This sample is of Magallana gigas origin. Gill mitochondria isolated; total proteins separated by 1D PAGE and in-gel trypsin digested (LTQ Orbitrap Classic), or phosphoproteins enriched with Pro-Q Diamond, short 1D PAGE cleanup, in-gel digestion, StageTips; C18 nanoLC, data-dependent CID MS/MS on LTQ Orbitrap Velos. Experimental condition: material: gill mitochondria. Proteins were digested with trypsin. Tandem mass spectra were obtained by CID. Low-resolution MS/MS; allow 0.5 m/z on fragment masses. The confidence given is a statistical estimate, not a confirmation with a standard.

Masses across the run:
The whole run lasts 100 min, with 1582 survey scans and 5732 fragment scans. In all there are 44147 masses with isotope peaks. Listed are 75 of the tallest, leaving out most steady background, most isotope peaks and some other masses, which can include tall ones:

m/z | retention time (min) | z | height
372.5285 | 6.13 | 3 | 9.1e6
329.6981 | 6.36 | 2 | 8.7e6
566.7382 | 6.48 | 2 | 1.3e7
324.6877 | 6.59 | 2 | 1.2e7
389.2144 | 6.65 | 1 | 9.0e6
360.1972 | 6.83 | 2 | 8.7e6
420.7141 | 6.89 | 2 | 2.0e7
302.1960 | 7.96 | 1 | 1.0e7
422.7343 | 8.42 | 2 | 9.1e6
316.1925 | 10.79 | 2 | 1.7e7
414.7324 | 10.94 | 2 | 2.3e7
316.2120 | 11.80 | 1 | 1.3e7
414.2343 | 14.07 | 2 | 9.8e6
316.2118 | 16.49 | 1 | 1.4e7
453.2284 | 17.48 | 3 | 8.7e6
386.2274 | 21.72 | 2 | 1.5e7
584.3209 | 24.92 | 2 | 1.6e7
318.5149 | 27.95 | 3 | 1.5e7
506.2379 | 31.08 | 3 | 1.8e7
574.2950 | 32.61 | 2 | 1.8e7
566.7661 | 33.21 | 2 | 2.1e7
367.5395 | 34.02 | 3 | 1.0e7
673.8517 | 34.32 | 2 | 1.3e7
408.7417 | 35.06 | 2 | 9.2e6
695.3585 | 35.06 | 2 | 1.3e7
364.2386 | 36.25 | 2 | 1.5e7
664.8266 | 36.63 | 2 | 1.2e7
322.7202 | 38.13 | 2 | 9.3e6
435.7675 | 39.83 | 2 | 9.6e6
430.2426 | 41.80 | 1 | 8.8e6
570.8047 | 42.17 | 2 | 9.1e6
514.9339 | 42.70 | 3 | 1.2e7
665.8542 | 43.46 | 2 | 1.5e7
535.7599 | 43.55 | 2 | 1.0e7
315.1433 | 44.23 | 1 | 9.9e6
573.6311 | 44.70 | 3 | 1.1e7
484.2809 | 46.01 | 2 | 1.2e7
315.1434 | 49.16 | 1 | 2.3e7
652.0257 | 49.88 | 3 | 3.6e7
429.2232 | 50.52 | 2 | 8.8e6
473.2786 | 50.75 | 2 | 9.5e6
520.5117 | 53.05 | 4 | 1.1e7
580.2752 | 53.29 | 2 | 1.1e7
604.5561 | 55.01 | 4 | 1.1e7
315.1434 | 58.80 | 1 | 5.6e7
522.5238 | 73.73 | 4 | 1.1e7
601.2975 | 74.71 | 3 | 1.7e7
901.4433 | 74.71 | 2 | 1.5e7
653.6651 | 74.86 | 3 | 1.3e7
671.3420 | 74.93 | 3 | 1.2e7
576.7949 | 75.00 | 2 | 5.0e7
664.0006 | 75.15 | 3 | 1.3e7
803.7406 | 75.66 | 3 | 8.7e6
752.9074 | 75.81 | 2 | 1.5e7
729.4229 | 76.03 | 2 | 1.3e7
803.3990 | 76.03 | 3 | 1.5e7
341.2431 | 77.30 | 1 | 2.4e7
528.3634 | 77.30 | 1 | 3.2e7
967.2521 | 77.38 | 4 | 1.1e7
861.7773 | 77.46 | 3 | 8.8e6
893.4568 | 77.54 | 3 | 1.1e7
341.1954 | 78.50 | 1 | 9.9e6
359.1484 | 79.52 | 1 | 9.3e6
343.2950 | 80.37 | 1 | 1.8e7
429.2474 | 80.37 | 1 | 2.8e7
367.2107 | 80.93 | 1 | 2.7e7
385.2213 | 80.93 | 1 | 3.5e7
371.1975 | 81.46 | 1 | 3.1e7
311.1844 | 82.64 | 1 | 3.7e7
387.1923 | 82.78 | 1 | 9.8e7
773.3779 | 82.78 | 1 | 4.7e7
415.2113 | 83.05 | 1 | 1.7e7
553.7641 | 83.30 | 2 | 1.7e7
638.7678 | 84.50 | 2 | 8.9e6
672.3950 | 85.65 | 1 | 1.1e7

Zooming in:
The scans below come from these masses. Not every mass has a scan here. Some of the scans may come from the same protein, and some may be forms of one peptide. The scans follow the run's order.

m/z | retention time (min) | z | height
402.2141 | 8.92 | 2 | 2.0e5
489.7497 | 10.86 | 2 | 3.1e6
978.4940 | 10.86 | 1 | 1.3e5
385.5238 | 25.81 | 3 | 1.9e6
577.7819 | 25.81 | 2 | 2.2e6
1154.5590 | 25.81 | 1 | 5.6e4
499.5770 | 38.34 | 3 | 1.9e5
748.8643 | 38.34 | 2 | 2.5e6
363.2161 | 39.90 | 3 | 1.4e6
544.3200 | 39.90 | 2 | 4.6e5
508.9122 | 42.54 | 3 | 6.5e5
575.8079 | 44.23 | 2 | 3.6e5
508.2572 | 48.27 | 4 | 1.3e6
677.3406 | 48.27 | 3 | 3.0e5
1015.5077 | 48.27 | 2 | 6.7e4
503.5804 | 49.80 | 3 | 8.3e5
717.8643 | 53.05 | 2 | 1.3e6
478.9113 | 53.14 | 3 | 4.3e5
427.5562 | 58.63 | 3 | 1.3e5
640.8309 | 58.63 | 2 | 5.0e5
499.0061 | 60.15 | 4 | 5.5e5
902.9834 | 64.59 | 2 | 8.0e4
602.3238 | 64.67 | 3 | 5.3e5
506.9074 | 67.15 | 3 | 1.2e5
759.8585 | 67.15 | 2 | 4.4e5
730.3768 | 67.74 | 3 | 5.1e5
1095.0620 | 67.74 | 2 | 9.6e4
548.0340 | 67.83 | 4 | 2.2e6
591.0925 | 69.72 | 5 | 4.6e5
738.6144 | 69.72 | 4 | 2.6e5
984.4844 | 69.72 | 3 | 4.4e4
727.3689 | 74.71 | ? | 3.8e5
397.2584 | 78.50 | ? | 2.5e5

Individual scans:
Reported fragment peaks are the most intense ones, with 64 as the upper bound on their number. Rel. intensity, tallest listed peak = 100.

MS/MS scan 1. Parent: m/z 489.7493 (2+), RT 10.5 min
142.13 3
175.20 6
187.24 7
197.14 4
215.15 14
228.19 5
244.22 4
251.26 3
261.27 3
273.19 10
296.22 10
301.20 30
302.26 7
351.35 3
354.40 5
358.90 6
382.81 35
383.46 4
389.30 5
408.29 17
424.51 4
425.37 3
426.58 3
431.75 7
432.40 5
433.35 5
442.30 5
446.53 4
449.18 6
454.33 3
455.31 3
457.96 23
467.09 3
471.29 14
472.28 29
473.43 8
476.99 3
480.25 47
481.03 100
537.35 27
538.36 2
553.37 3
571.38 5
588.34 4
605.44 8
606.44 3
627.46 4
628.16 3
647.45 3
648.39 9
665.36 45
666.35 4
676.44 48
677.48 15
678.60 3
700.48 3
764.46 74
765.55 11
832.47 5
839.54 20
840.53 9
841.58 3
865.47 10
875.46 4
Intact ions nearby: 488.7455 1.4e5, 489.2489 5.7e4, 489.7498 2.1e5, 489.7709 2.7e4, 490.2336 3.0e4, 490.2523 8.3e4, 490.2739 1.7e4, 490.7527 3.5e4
Peak identities: 351.35 -> y3 +GM(ox)K | 408.29 -> y4 +G | 537.35 -> y5 +E | 665.36 -> y6 +Q | 764.46 -> y7 +V | 382.81 -> y7 2+ | 865.47 -> y8 +T | 215.15 -> b2 +LT | 442.30 -> b4 +VQ | 571.38 -> b5 +E | 832.47 -> b8 +GGM(ox) | 647.45 -> y6-H2O | 648.39 -> y6-NH3 | 197.14 -> b2-H2O | 296.22 -> b3-H2O | 553.37 -> b5-H2O | 187.24 -> a2 | 481.03 -> parent-H2O 2+ | 538.36 -> y5 iso1 | 666.35 -> y6 iso1 | 765.55 -> y7 iso1
Peptide candidates:
* LTVQEGGM(ox)K - firm
Protein: Phosphate carrier protein, mitochondrial (CGI_10012871, K1QYT5, Magallana gigas)

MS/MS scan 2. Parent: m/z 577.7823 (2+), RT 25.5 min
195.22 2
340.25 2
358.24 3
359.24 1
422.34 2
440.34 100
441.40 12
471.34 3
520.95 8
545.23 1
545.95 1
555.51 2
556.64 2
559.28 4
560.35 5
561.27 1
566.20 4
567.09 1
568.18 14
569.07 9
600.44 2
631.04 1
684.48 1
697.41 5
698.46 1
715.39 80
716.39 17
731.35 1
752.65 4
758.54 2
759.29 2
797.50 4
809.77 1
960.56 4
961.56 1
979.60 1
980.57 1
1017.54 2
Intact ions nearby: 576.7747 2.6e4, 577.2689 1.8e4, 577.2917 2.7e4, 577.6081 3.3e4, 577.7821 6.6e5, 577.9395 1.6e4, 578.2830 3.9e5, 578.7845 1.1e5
Peak identities: 440.34 -> y4 | 797.50 -> y7 +LED | 960.56 -> y8 +Y | 1017.54 -> y9 +G | 195.22 -> b2 +HG | 358.24 -> b3 +Y | 471.34 -> b4 +L | 600.44 -> b5 +E | 715.39 -> b6 +D | 340.25 -> b3-H2O | 697.41 -> b6-H2O | 359.24 -> b3 iso1 | 441.40 -> y4 iso1 | 698.46 -> b6-H2O iso1 | 716.39 -> b6 iso1 | 961.56 -> y8 iso1
Peptide candidates:
* HGYLEDPPAR - firm
Protein: Chitin-binding type-4 domain-containing protein (A0A8W8IQ91, Magallana gigas)

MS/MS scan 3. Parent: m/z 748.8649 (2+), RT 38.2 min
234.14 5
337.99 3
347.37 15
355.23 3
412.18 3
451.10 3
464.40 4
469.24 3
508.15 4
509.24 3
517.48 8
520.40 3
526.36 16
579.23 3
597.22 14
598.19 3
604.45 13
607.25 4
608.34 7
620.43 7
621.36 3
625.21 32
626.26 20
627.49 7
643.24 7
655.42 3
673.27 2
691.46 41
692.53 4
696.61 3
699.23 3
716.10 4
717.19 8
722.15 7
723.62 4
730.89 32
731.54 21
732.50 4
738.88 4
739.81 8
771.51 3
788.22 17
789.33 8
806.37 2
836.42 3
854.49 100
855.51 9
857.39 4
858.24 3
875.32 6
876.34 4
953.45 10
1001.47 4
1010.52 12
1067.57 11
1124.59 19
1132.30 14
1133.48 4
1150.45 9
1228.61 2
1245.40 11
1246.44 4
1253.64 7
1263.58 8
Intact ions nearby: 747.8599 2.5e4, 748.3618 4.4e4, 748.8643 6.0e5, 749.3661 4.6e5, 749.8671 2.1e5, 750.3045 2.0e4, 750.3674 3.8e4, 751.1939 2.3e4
Peak identities: 234.14 -> y2 +SK | 347.37 -> y3 +I | 517.48 -> y5 +GI | 604.45 -> y6 +S | 691.46 -> y7 +S | 854.49 -> y8 +Y | 953.45 -> y9 +V | 1010.52 -> y10 +G | 1067.57 -> y11 +G | 1124.59 -> y12 +G | 1253.64 -> y13 +E | 643.24 -> b7 | 806.37 -> b8 +Y | 1150.45 -> b12 | 1263.58 -> b13 +I | 836.42 -> y8-H2O | 355.23 -> b3-H2O | 412.18 -> b4-H2O | 469.24 -> b5-H2O | 625.21 -> b7-H2O | 788.22 -> b8-H2O | 875.32 -> b9-H2O | 739.81 -> parent-H2O 2+ | 692.53 -> y7 iso1 | 855.51 -> y8 iso1
Peptide candidates:
* ENEGGGVYSSGIISK - firm
Protein: Chitin-binding type-4 domain-containing protein (A0A8W8IQ91, Magallana gigas)

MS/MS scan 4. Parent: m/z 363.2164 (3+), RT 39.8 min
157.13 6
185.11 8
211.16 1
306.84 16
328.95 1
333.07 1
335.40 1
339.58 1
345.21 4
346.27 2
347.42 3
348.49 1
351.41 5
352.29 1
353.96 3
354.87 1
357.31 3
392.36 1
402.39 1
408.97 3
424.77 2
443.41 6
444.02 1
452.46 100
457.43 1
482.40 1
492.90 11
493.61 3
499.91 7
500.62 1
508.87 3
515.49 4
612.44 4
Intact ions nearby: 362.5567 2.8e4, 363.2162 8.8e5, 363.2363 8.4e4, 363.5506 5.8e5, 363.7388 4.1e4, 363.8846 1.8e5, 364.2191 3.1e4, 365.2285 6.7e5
Peak identities: 347.42 -> y3 +AEK | 408.97 -> y7 2+ | 452.46 -> y8 2+ +S | 508.87 -> y9 2+ +L | 185.11 -> b2 +AL | 499.91 -> y9-H2O 2+ | 157.13 -> a2
Peptide candidates:
* ALSLDKLAEK - firm
Protein: Aspartyl/asparaginy/proline hydroxylase domain-containing protein (A0A8W8NGA4, Magallana gigas)

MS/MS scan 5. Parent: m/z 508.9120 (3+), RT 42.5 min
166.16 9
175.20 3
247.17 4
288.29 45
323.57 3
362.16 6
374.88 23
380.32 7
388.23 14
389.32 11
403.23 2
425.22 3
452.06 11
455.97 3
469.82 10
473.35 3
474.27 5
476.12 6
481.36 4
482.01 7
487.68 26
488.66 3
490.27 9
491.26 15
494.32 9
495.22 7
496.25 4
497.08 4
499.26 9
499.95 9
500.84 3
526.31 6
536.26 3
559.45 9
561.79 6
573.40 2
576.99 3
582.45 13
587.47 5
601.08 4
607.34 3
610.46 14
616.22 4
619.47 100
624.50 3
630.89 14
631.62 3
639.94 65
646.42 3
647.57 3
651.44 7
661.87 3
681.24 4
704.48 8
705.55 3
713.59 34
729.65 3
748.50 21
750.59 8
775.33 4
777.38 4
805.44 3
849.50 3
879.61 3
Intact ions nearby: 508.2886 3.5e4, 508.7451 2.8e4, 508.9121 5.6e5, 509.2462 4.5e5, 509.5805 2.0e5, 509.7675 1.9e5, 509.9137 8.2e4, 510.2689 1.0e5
Peak identities: 536.26 -> y4 | 651.44 -> y5 +D | 748.50 -> y6 +P | 374.88 -> y6 2+ | 849.50 -> y7 +T | 425.22 -> y7 2+ | 582.45 -> y10 2+ +AKD | 639.94 -> y11 2+ +D | 713.59 -> y12 2+ +M(ox) | 247.17 -> b2 +VM(ox) | 362.16 -> b3 +D | 777.38 -> b7 | 630.89 -> y11-H2O 2+
Peptide candidates:
* VM(ox)DAKDTPDELFK - firm
Protein: Aspartyl/asparaginy/proline hydroxylase domain-containing protein (A0A8W8NGA4, Magallana gigas)

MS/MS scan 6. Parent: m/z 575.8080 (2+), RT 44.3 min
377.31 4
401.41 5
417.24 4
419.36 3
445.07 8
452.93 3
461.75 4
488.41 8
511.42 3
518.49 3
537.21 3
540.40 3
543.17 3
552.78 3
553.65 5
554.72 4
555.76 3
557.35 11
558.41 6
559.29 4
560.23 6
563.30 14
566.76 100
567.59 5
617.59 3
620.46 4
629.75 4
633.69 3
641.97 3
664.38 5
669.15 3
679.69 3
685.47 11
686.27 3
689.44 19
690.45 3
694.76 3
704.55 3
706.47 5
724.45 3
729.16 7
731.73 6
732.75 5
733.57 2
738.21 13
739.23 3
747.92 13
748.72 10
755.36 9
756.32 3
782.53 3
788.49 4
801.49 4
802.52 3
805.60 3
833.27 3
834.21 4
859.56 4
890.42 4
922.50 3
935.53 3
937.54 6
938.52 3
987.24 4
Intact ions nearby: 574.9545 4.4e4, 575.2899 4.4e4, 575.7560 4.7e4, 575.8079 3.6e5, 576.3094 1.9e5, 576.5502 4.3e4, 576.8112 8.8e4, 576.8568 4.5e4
Peak identities: 689.44 -> y6 | 788.49 -> y7 +V | 859.56 -> y8 +A | 664.38 -> b6 | 557.35 -> y5-NH3 | 566.76 -> parent-H2O 2+ | 690.45 -> y6 iso1
Peptide candidates:
* QYAVDSNLLK - firm
Protein: Peptidase M3A/M3B catalytic domain-containing protein (A0A8W8I696, Magallana gigas)

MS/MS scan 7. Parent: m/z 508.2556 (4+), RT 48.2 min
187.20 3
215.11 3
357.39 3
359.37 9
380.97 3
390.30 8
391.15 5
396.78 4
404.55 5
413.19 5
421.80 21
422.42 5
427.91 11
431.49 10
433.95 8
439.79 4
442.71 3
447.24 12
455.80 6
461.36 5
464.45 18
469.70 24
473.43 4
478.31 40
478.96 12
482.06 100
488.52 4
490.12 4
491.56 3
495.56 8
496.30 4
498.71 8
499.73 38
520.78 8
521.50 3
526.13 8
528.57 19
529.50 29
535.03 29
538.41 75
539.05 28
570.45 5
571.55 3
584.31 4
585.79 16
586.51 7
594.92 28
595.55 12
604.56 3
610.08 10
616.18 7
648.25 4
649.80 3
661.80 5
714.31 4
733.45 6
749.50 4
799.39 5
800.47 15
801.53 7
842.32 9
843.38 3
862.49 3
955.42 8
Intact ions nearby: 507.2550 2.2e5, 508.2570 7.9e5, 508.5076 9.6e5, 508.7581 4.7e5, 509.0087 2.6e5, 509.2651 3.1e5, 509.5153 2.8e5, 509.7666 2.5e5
Peak identities: 570.45 -> y5 | 733.45 -> y6 +Y | 431.49 -> y7 2+ +K | 482.06 -> y8 2+ +T | 538.41 -> y9 2+ +L | 594.92 -> y10 2+ +L | 714.31 -> b6 | 842.32 -> b7 +Q | 421.80 -> b7 2+ | 955.42 -> b8 +L | 478.31 -> b8 2+ | 535.03 -> b9 2+ +L | 529.50 -> y9-H2O 2+ | 359.37 -> y3 or y9 3+ | 469.70 -> b8-NH3 2+ or b8-H2O 2+
Peptide candidates:
* ANDHFEQLLTKYPNSPR - firm
Protein: Aspartyl/asparaginy/proline hydroxylase domain-containing protein (A0A8W8NGA4, Magallana gigas)

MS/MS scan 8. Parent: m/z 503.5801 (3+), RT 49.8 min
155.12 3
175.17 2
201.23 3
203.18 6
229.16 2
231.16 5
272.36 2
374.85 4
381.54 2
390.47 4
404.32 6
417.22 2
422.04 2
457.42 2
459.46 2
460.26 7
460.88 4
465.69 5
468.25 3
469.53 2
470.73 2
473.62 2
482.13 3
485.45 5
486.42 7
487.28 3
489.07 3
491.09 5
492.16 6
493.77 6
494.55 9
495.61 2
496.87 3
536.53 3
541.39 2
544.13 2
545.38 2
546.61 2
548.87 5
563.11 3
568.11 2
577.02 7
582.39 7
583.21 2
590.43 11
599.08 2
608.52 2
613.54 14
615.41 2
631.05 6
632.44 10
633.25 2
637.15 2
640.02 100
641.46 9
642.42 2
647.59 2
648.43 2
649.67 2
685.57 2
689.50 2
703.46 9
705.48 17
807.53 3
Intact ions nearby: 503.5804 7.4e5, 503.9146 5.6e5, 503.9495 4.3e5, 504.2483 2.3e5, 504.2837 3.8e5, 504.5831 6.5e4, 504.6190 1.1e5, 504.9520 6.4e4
Relative to scan 5, the neutral mass is about 16.00 Da lighter. Shared peaks include scan 5's y6 2+, y10 2+ and y11 2+. Shifted by that mass, divided by the ion's charge: scan 5's b2 to 231.16, y12 2+ to 705.48.
Peak identities: 374.85 -> y6 2+ | 582.39 -> y10 2+ | 640.02 -> y11 2+ +D | 705.48 -> y12 2+ +M | 231.16 -> b2 +VM | 203.18 -> a2
Peptide candidates:
* VMDAKDTPDELFK - firm
Protein: Aspartyl/asparaginy/proline hydroxylase domain-containing protein (A0A8W8NGA4, Magallana gigas)

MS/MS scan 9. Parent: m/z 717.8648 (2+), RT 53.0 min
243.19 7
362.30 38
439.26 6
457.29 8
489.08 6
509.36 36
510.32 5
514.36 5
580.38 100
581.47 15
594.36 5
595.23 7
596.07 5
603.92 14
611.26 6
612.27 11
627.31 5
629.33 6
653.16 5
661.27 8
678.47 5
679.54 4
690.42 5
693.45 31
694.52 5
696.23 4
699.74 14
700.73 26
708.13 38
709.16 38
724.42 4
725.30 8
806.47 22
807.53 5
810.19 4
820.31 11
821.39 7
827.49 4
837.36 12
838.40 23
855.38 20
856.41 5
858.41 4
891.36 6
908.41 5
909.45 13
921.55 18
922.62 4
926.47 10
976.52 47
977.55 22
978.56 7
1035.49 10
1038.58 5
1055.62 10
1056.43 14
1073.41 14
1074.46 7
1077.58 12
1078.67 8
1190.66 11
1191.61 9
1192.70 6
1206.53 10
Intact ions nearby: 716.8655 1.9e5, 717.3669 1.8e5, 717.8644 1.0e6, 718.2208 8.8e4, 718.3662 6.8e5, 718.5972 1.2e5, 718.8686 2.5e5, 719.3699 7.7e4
Peak identities: 362.30 -> y3 +SQK | 509.36 -> y4 +F | 580.38 -> y5 +A | 693.45 -> y6 +I | 806.47 -> y7 +L | 921.55 -> y8 +D | 1035.49 -> y9 +N | 1206.53 -> y11 +GN | 603.92 -> y11 2+ | 514.36 -> b5 | 629.33 -> b6 +D | 855.38 -> b8 +LI | 926.47 -> b9 +A | 611.26 -> b6-H2O | 612.27 -> b6-NH3 | 724.42 -> b7-H2O | 725.30 -> b7-NH3 | 837.36 -> b8-H2O | 838.40 -> b8-NH3 | 908.41 -> b9-H2O | 909.45 -> b9-NH3 | 1055.62 -> b10-H2O | 827.49 -> a8 | 709.16 -> parent-H2O 2+ | 510.32 -> y4 iso1 | 581.47 -> y5 iso1 | 694.52 -> y6 iso1 | 807.53 -> y7 iso1 | 856.41 -> b8 iso1 | 922.62 -> y8 iso1
Peptide candidates:
* LDGNNDLIAFSQK - firm
Protein: Isocitrate dehydrogenase [NADP] (A0A8W8N8J8, Magallana gigas)

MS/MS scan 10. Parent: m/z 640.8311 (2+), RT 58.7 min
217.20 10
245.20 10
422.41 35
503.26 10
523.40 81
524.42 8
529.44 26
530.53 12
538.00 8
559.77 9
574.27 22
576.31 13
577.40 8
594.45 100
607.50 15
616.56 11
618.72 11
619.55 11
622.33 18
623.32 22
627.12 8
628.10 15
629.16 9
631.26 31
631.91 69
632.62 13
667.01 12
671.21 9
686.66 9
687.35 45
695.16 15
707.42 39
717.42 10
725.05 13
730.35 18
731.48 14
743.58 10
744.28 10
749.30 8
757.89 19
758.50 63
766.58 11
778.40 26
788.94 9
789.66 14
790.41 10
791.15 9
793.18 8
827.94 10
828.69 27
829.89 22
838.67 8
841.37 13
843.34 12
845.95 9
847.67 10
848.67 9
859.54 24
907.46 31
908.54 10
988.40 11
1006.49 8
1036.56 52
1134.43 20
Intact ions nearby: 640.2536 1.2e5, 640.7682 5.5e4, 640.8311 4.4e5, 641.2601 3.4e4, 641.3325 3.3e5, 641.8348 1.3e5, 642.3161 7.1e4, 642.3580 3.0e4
Peak identities: 422.41 -> y3 +FQK | 523.40 -> y4 +T | 594.45 -> y5 +A | 707.42 -> y6 +I | 778.40 -> y7 +A | 907.46 -> y8 +E | 1036.56 -> y9 +E | 245.20 -> b2 +ML | 503.26 -> b4 +EE | 574.27 -> b5 +A | 687.35 -> b6 +I | 758.50 -> b7 +A | 859.54 -> b8 +T | 1006.49 -> b9 +F | 1134.43 -> b10 +Q | 576.31 -> y5-H2O | 841.37 -> b8-H2O | 988.40 -> b9-H2O | 217.20 -> a2 | 631.91 -> parent-H2O 2+ | 524.42 -> y4 iso1 | 908.54 -> y8 iso1
Peptide candidates:
* MLEEAIATFQK - firm
Protein: Aspartyl/asparaginy/proline hydroxylase domain-containing protein (A0A8W8NGA4, Magallana gigas)

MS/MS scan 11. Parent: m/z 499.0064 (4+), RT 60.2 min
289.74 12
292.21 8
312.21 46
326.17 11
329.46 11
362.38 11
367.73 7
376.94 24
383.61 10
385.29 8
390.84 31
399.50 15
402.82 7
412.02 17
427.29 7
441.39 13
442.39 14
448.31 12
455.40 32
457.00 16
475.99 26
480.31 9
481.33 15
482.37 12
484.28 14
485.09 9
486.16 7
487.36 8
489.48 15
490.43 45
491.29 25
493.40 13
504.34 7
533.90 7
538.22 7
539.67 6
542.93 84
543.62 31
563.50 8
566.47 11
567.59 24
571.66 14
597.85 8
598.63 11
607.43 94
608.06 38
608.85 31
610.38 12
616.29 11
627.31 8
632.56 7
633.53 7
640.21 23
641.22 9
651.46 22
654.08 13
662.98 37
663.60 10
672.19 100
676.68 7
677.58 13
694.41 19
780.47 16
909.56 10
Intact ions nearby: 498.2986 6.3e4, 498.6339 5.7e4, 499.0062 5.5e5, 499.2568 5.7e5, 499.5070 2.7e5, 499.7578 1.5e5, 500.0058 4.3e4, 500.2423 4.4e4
Peak identities: 566.47 -> y5 | 694.41 -> y6 +Q | 412.02 -> y7 2+ +Q | 493.40 -> y8 2+ +Y | 542.93 -> y9 2+ +V | 607.43 -> y10 2+ +E | 672.19 -> y11 2+ +E | 504.34 -> b4 | 651.46 -> b5 +F | 326.17 -> b5 2+ | 780.47 -> b6 +E | 390.84 -> b6 2+ | 909.56 -> b7 +E | 455.40 -> b7 2+ | 533.90 -> y9-H2O 2+ | 633.53 -> b5-H2O
Peptide candidates:
* FKDIFEEVYQQGYKAK - firm
Protein: Isocitrate dehydrogenase [NADP] (A0A8W8N8J8, Magallana gigas)

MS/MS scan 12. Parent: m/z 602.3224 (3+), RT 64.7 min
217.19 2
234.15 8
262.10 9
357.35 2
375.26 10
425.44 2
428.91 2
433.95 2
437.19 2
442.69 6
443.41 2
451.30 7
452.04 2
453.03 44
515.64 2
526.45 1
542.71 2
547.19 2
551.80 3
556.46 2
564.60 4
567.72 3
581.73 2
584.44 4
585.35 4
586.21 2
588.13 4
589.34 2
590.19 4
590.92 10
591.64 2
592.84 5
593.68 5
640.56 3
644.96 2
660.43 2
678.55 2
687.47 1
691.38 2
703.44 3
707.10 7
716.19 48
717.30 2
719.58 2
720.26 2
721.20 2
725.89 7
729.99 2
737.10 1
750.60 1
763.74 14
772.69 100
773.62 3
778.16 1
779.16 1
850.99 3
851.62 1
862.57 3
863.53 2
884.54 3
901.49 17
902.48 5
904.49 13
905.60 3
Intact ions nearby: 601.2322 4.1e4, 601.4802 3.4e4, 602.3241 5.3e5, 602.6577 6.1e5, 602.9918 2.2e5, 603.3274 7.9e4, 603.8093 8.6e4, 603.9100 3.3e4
Peak identities: 234.15 -> y2 +SK | 904.49 -> y8 | 453.03 -> y8 2+ | 551.80 -> y10 2+ +PT | 716.19 -> y13 2+ +GRD | 772.69 -> y14 2+ +L | 262.10 -> b2 +NF | 375.26 -> b3 +L | 703.44 -> b6 +GRD | 901.49 -> b8 +PT | 451.30 -> b8 2+ | 729.99 -> b13 2+ | 660.43 -> y6-H2O | 590.92 -> b11-H2O 2+ | 763.74 -> y14-H2O 2+ or y14-NH3 2+ | 902.48 -> b8 iso1 | 905.60 -> y8 iso1
Peptide candidates:
* NFLGRDPTPEAFLISK - firm
Protein: Peptidase M3A/M3B catalytic domain-containing protein (A0A8W8I696, Magallana gigas)

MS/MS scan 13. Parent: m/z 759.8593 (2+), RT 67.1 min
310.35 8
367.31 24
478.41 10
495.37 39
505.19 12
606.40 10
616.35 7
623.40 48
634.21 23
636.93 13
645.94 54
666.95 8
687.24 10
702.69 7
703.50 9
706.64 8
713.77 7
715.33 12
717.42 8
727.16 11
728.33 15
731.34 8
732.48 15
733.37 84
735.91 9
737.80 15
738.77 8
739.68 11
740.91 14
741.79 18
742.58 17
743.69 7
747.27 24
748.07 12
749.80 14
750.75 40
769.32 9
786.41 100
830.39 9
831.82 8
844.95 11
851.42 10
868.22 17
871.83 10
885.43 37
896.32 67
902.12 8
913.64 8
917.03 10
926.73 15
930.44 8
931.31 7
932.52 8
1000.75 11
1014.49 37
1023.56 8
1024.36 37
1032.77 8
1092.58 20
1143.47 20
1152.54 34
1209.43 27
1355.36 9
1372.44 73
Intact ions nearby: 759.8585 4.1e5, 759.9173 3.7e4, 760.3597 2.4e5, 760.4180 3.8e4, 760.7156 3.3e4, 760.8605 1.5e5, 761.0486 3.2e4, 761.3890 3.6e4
Peak identities: 310.35 -> y2 +YK | 367.31 -> y3 +G | 495.37 -> y4 +Q | 623.40 -> y5 +Q | 786.41 -> y6 +Y | 885.43 -> y7 +V | 1014.49 -> y8 +E | 1143.47 -> y9 +E | 645.94 -> y10 2+ +F | 702.69 -> y11 2+ +I | 505.19 -> b4 | 634.21 -> b5 +E | 733.37 -> b6 +V | 896.32 -> b7 +Y | 1024.36 -> b8 +Q | 1152.54 -> b9 +Q | 1209.43 -> b10 +G | 1372.44 -> b11 +Y | 769.32 -> y6-NH3 | 616.35 -> b5-H2O | 715.33 -> b6-H2O | 606.40 -> a5 or y5-NH3 | 750.75 -> parent-H2O 2+
Peptide candidates:
* DIFEEVYQQGYK - firm
Protein: Isocitrate dehydrogenase [NADP] (A0A8W8N8J8, Magallana gigas)

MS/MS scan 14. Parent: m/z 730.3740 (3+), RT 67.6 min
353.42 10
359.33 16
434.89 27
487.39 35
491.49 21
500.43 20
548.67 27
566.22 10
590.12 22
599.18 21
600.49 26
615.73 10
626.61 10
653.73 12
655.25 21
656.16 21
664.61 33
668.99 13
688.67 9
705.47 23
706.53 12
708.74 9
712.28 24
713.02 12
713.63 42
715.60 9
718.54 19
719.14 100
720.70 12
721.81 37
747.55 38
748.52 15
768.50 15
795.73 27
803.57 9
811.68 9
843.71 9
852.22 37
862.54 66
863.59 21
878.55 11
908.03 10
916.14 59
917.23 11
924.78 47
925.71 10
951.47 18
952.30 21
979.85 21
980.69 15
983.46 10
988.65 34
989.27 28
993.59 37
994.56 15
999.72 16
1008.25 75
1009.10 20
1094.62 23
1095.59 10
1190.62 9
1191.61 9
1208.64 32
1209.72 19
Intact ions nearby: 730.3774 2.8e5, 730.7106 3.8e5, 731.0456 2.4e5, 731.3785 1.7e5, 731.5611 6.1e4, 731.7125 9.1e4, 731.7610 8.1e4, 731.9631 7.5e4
Peak identities: 359.33 -> y3 +AIR | 487.39 -> y4 +Q | 600.49 -> y5 +L | 747.55 -> y6 +F | 862.54 -> y7 +D | 993.59 -> y8 +M | 1094.62 -> y9 +T | 1208.64 -> y10 +N | 811.68 -> y13 2+ +HYL | 924.78 -> y15 2+ +PE | 988.65 -> y16 2+ +K | 705.47 -> b6 | 353.42 -> b6 2+ | 434.89 -> b7 2+ +Y | 491.49 -> b8 2+ +L | 548.67 -> b9 2+ +N | 599.18 -> b10 2+ +T | 664.61 -> b11 2+ +M | 721.81 -> b12 2+ +D | 795.73 -> b13 2+ +F | 852.22 -> b14 2+ +L | 916.14 -> b15 2+ +Q | 951.47 -> b16 2+ +A | 1008.25 -> b17 2+ +I | 713.02 -> b12-H2O 2+ | 706.53 -> b6 iso1 | 748.52 -> y6 iso1 | 863.59 -> y7 iso1 | 994.56 -> y8 iso1 | 1209.72 -> y10 iso1
Peptide candidates:
* NVKPEHYLNTMDFLQAIR - firm
Protein: Isocitrate dehydrogenase [NADP] (A0A8W8N8J8, Magallana gigas)

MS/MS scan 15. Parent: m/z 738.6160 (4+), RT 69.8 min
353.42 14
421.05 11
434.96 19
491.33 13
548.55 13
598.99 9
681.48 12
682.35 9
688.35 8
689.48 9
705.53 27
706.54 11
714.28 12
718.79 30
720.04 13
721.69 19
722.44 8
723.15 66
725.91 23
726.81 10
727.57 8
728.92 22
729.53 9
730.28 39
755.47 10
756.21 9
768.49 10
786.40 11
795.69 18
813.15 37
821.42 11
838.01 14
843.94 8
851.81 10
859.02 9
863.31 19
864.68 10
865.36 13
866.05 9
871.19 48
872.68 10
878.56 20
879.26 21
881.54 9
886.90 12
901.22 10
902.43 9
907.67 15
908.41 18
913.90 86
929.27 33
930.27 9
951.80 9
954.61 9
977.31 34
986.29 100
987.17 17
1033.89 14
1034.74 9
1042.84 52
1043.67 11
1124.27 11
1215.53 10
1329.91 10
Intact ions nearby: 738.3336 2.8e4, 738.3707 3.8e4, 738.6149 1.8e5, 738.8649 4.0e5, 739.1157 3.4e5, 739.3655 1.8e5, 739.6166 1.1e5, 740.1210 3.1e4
Compared with scan 14, this peptide measures about 762.33 Da heavier. Shared peaks include scan 14's b6, b6 2+, b7 2+, b8 2+, b9 2+, b10 2+, b14 2+ and b16 2+.
Peak identities: 755.47 -> y12 2+ | 813.15 -> y13 2+ +D | 878.56 -> y14 2+ +M | 929.27 -> y15 2+ +T | 986.29 -> y16 2+ +N | 1042.84 -> y17 2+ +L | 1124.27 -> y18 2+ +Y | 871.19 -> y21 3+ +PEH | 913.90 -> y22 3+ +K | 705.53 -> b6 | 353.42 -> b6 2+ | 434.96 -> b7 2+ +Y | 491.33 -> b8 2+ +L | 548.55 -> b9 2+ +N | 598.99 -> b10 2+ +T | 851.81 -> b14 2+ | 951.80 -> b16 2+ +QA | 1329.91 -> b22 2+ | 688.35 -> b6-NH3 | 795.69 -> b13 2+ or y19 3+ | 706.54 -> b6 iso1
Peptide candidates:
* NVKPEHYLNTMDFLQAIRETQEKM(ox) - firm
Protein: Isocitrate dehydrogenase [NADP] (A0A8W8N8J8, Magallana gigas)

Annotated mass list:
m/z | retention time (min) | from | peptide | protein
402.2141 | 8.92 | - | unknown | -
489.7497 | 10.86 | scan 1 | LTVQEGGM(ox)K | Phosphate carrier protein, mitochondrial (K1QYT5)
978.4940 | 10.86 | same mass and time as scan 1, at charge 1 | LTVQEGGM(ox)K | Phosphate carrier protein, mitochondrial (K1QYT5)
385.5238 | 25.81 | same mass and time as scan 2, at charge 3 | HGYLEDPPAR | Chitin-binding type-4 domain-containing protein (A0A8W8IQ91)
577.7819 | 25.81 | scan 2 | HGYLEDPPAR | Chitin-binding type-4 domain-containing protein (A0A8W8IQ91)
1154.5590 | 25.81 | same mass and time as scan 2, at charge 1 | HGYLEDPPAR | Chitin-binding type-4 domain-containing protein (A0A8W8IQ91)
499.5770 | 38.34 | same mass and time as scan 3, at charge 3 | ENEGGGVYSSGIISK | Chitin-binding type-4 domain-containing protein (A0A8W8IQ91)
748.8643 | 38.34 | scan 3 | ENEGGGVYSSGIISK | Chitin-binding type-4 domain-containing protein (A0A8W8IQ91)
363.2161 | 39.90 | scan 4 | ALSLDKLAEK | Aspartyl/asparaginy/proline hydroxylase domain-containing protein (A0A8W8NGA4)
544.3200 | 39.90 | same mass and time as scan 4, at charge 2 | ALSLDKLAEK | Aspartyl/asparaginy/proline hydroxylase domain-containing protein (A0A8W8NGA4)
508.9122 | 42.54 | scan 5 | VM(ox)DAKDTPDELFK | Aspartyl/asparaginy/proline hydroxylase domain-containing protein (A0A8W8NGA4)
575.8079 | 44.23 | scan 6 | QYAVDSNLLK | Peptidase M3A/M3B catalytic domain-containing protein (A0A8W8I696)
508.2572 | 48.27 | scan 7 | ANDHFEQLLTKYPNSPR | Aspartyl/asparaginy/proline hydroxylase domain-containing protein (A0A8W8NGA4)
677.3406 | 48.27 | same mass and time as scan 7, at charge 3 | ANDHFEQLLTKYPNSPR | Aspartyl/asparaginy/proline hydroxylase domain-containing protein (A0A8W8NGA4)
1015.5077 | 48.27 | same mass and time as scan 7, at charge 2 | ANDHFEQLLTKYPNSPR | Aspartyl/asparaginy/proline hydroxylase domain-containing protein (A0A8W8NGA4)
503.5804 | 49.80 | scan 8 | VMDAKDTPDELFK | Aspartyl/asparaginy/proline hydroxylase domain-containing protein (A0A8W8NGA4)
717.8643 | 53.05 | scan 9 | LDGNNDLIAFSQK | Isocitrate dehydrogenase [NADP] (A0A8W8N8J8)
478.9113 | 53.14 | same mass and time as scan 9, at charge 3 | LDGNNDLIAFSQK | Isocitrate dehydrogenase [NADP] (A0A8W8N8J8)
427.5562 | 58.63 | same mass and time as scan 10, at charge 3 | MLEEAIATFQK | Aspartyl/asparaginy/proline hydroxylase domain-containing protein (A0A8W8NGA4)
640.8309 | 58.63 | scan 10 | MLEEAIATFQK | Aspartyl/asparaginy/proline hydroxylase domain-containing protein (A0A8W8NGA4)
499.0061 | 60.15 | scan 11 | FKDIFEEVYQQGYKAK | Isocitrate dehydrogenase [NADP] (A0A8W8N8J8)
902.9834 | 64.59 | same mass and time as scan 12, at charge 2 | NFLGRDPTPEAFLISK | Peptidase M3A/M3B catalytic domain-containing protein (A0A8W8I696)
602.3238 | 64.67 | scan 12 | NFLGRDPTPEAFLISK | Peptidase M3A/M3B catalytic domain-containing protein (A0A8W8I696)
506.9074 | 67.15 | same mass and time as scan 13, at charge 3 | DIFEEVYQQGYK | Isocitrate dehydrogenase [NADP] (A0A8W8N8J8)
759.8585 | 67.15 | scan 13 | DIFEEVYQQGYK | Isocitrate dehydrogenase [NADP] (A0A8W8N8J8)
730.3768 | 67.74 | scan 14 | NVKPEHYLNTMDFLQAIR | Isocitrate dehydrogenase [NADP] (A0A8W8N8J8)
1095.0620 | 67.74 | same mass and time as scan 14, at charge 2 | NVKPEHYLNTMDFLQAIR | Isocitrate dehydrogenase [NADP] (A0A8W8N8J8)
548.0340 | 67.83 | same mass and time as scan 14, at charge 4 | NVKPEHYLNTMDFLQAIR | Isocitrate dehydrogenase [NADP] (A0A8W8N8J8)
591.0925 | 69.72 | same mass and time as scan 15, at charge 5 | NVKPEHYLNTMDFLQAIRETQEKM(ox) | Isocitrate dehydrogenase [NADP] (A0A8W8N8J8)
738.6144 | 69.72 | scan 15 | NVKPEHYLNTMDFLQAIRETQEKM(ox) | Isocitrate dehydrogenase [NADP] (A0A8W8N8J8)
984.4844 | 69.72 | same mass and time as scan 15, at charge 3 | NVKPEHYLNTMDFLQAIRETQEKM(ox) | Isocitrate dehydrogenase [NADP] (A0A8W8N8J8)
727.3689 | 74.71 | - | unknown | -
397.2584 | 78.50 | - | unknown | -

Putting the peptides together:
- Scans 2 and 3: 2 peptides of Chitin-binding type-4 domain-containing protein (A0A8W8IQ91, Magallana gigas). These scans cover residues 20-29 and 78-92 of its 423 residues.
- Scans 4, 5, 7, 8 and 10: 4 peptides of Aspartyl/asparaginy/proline hydroxylase domain-containing protein (A0A8W8NGA4, Magallana gigas). These scans cover residues 188-204, 210-219 and 225-248 of its 587 residues.
- Scans 6 and 12: 2 peptides of Peptidase M3A/M3B catalytic domain-containing protein (A0A8W8I696, Magallana gigas). These scans cover residues 332-341 and 644-659 of its 665 residues.
- Scans 9, 11, 13, 14 and 15: 5 peptides of Isocitrate dehydrogenase [NADP] (A0A8W8N8J8, Magallana gigas). These scans cover residues 259-274, 382-394 and 421-444 of its 444 residues.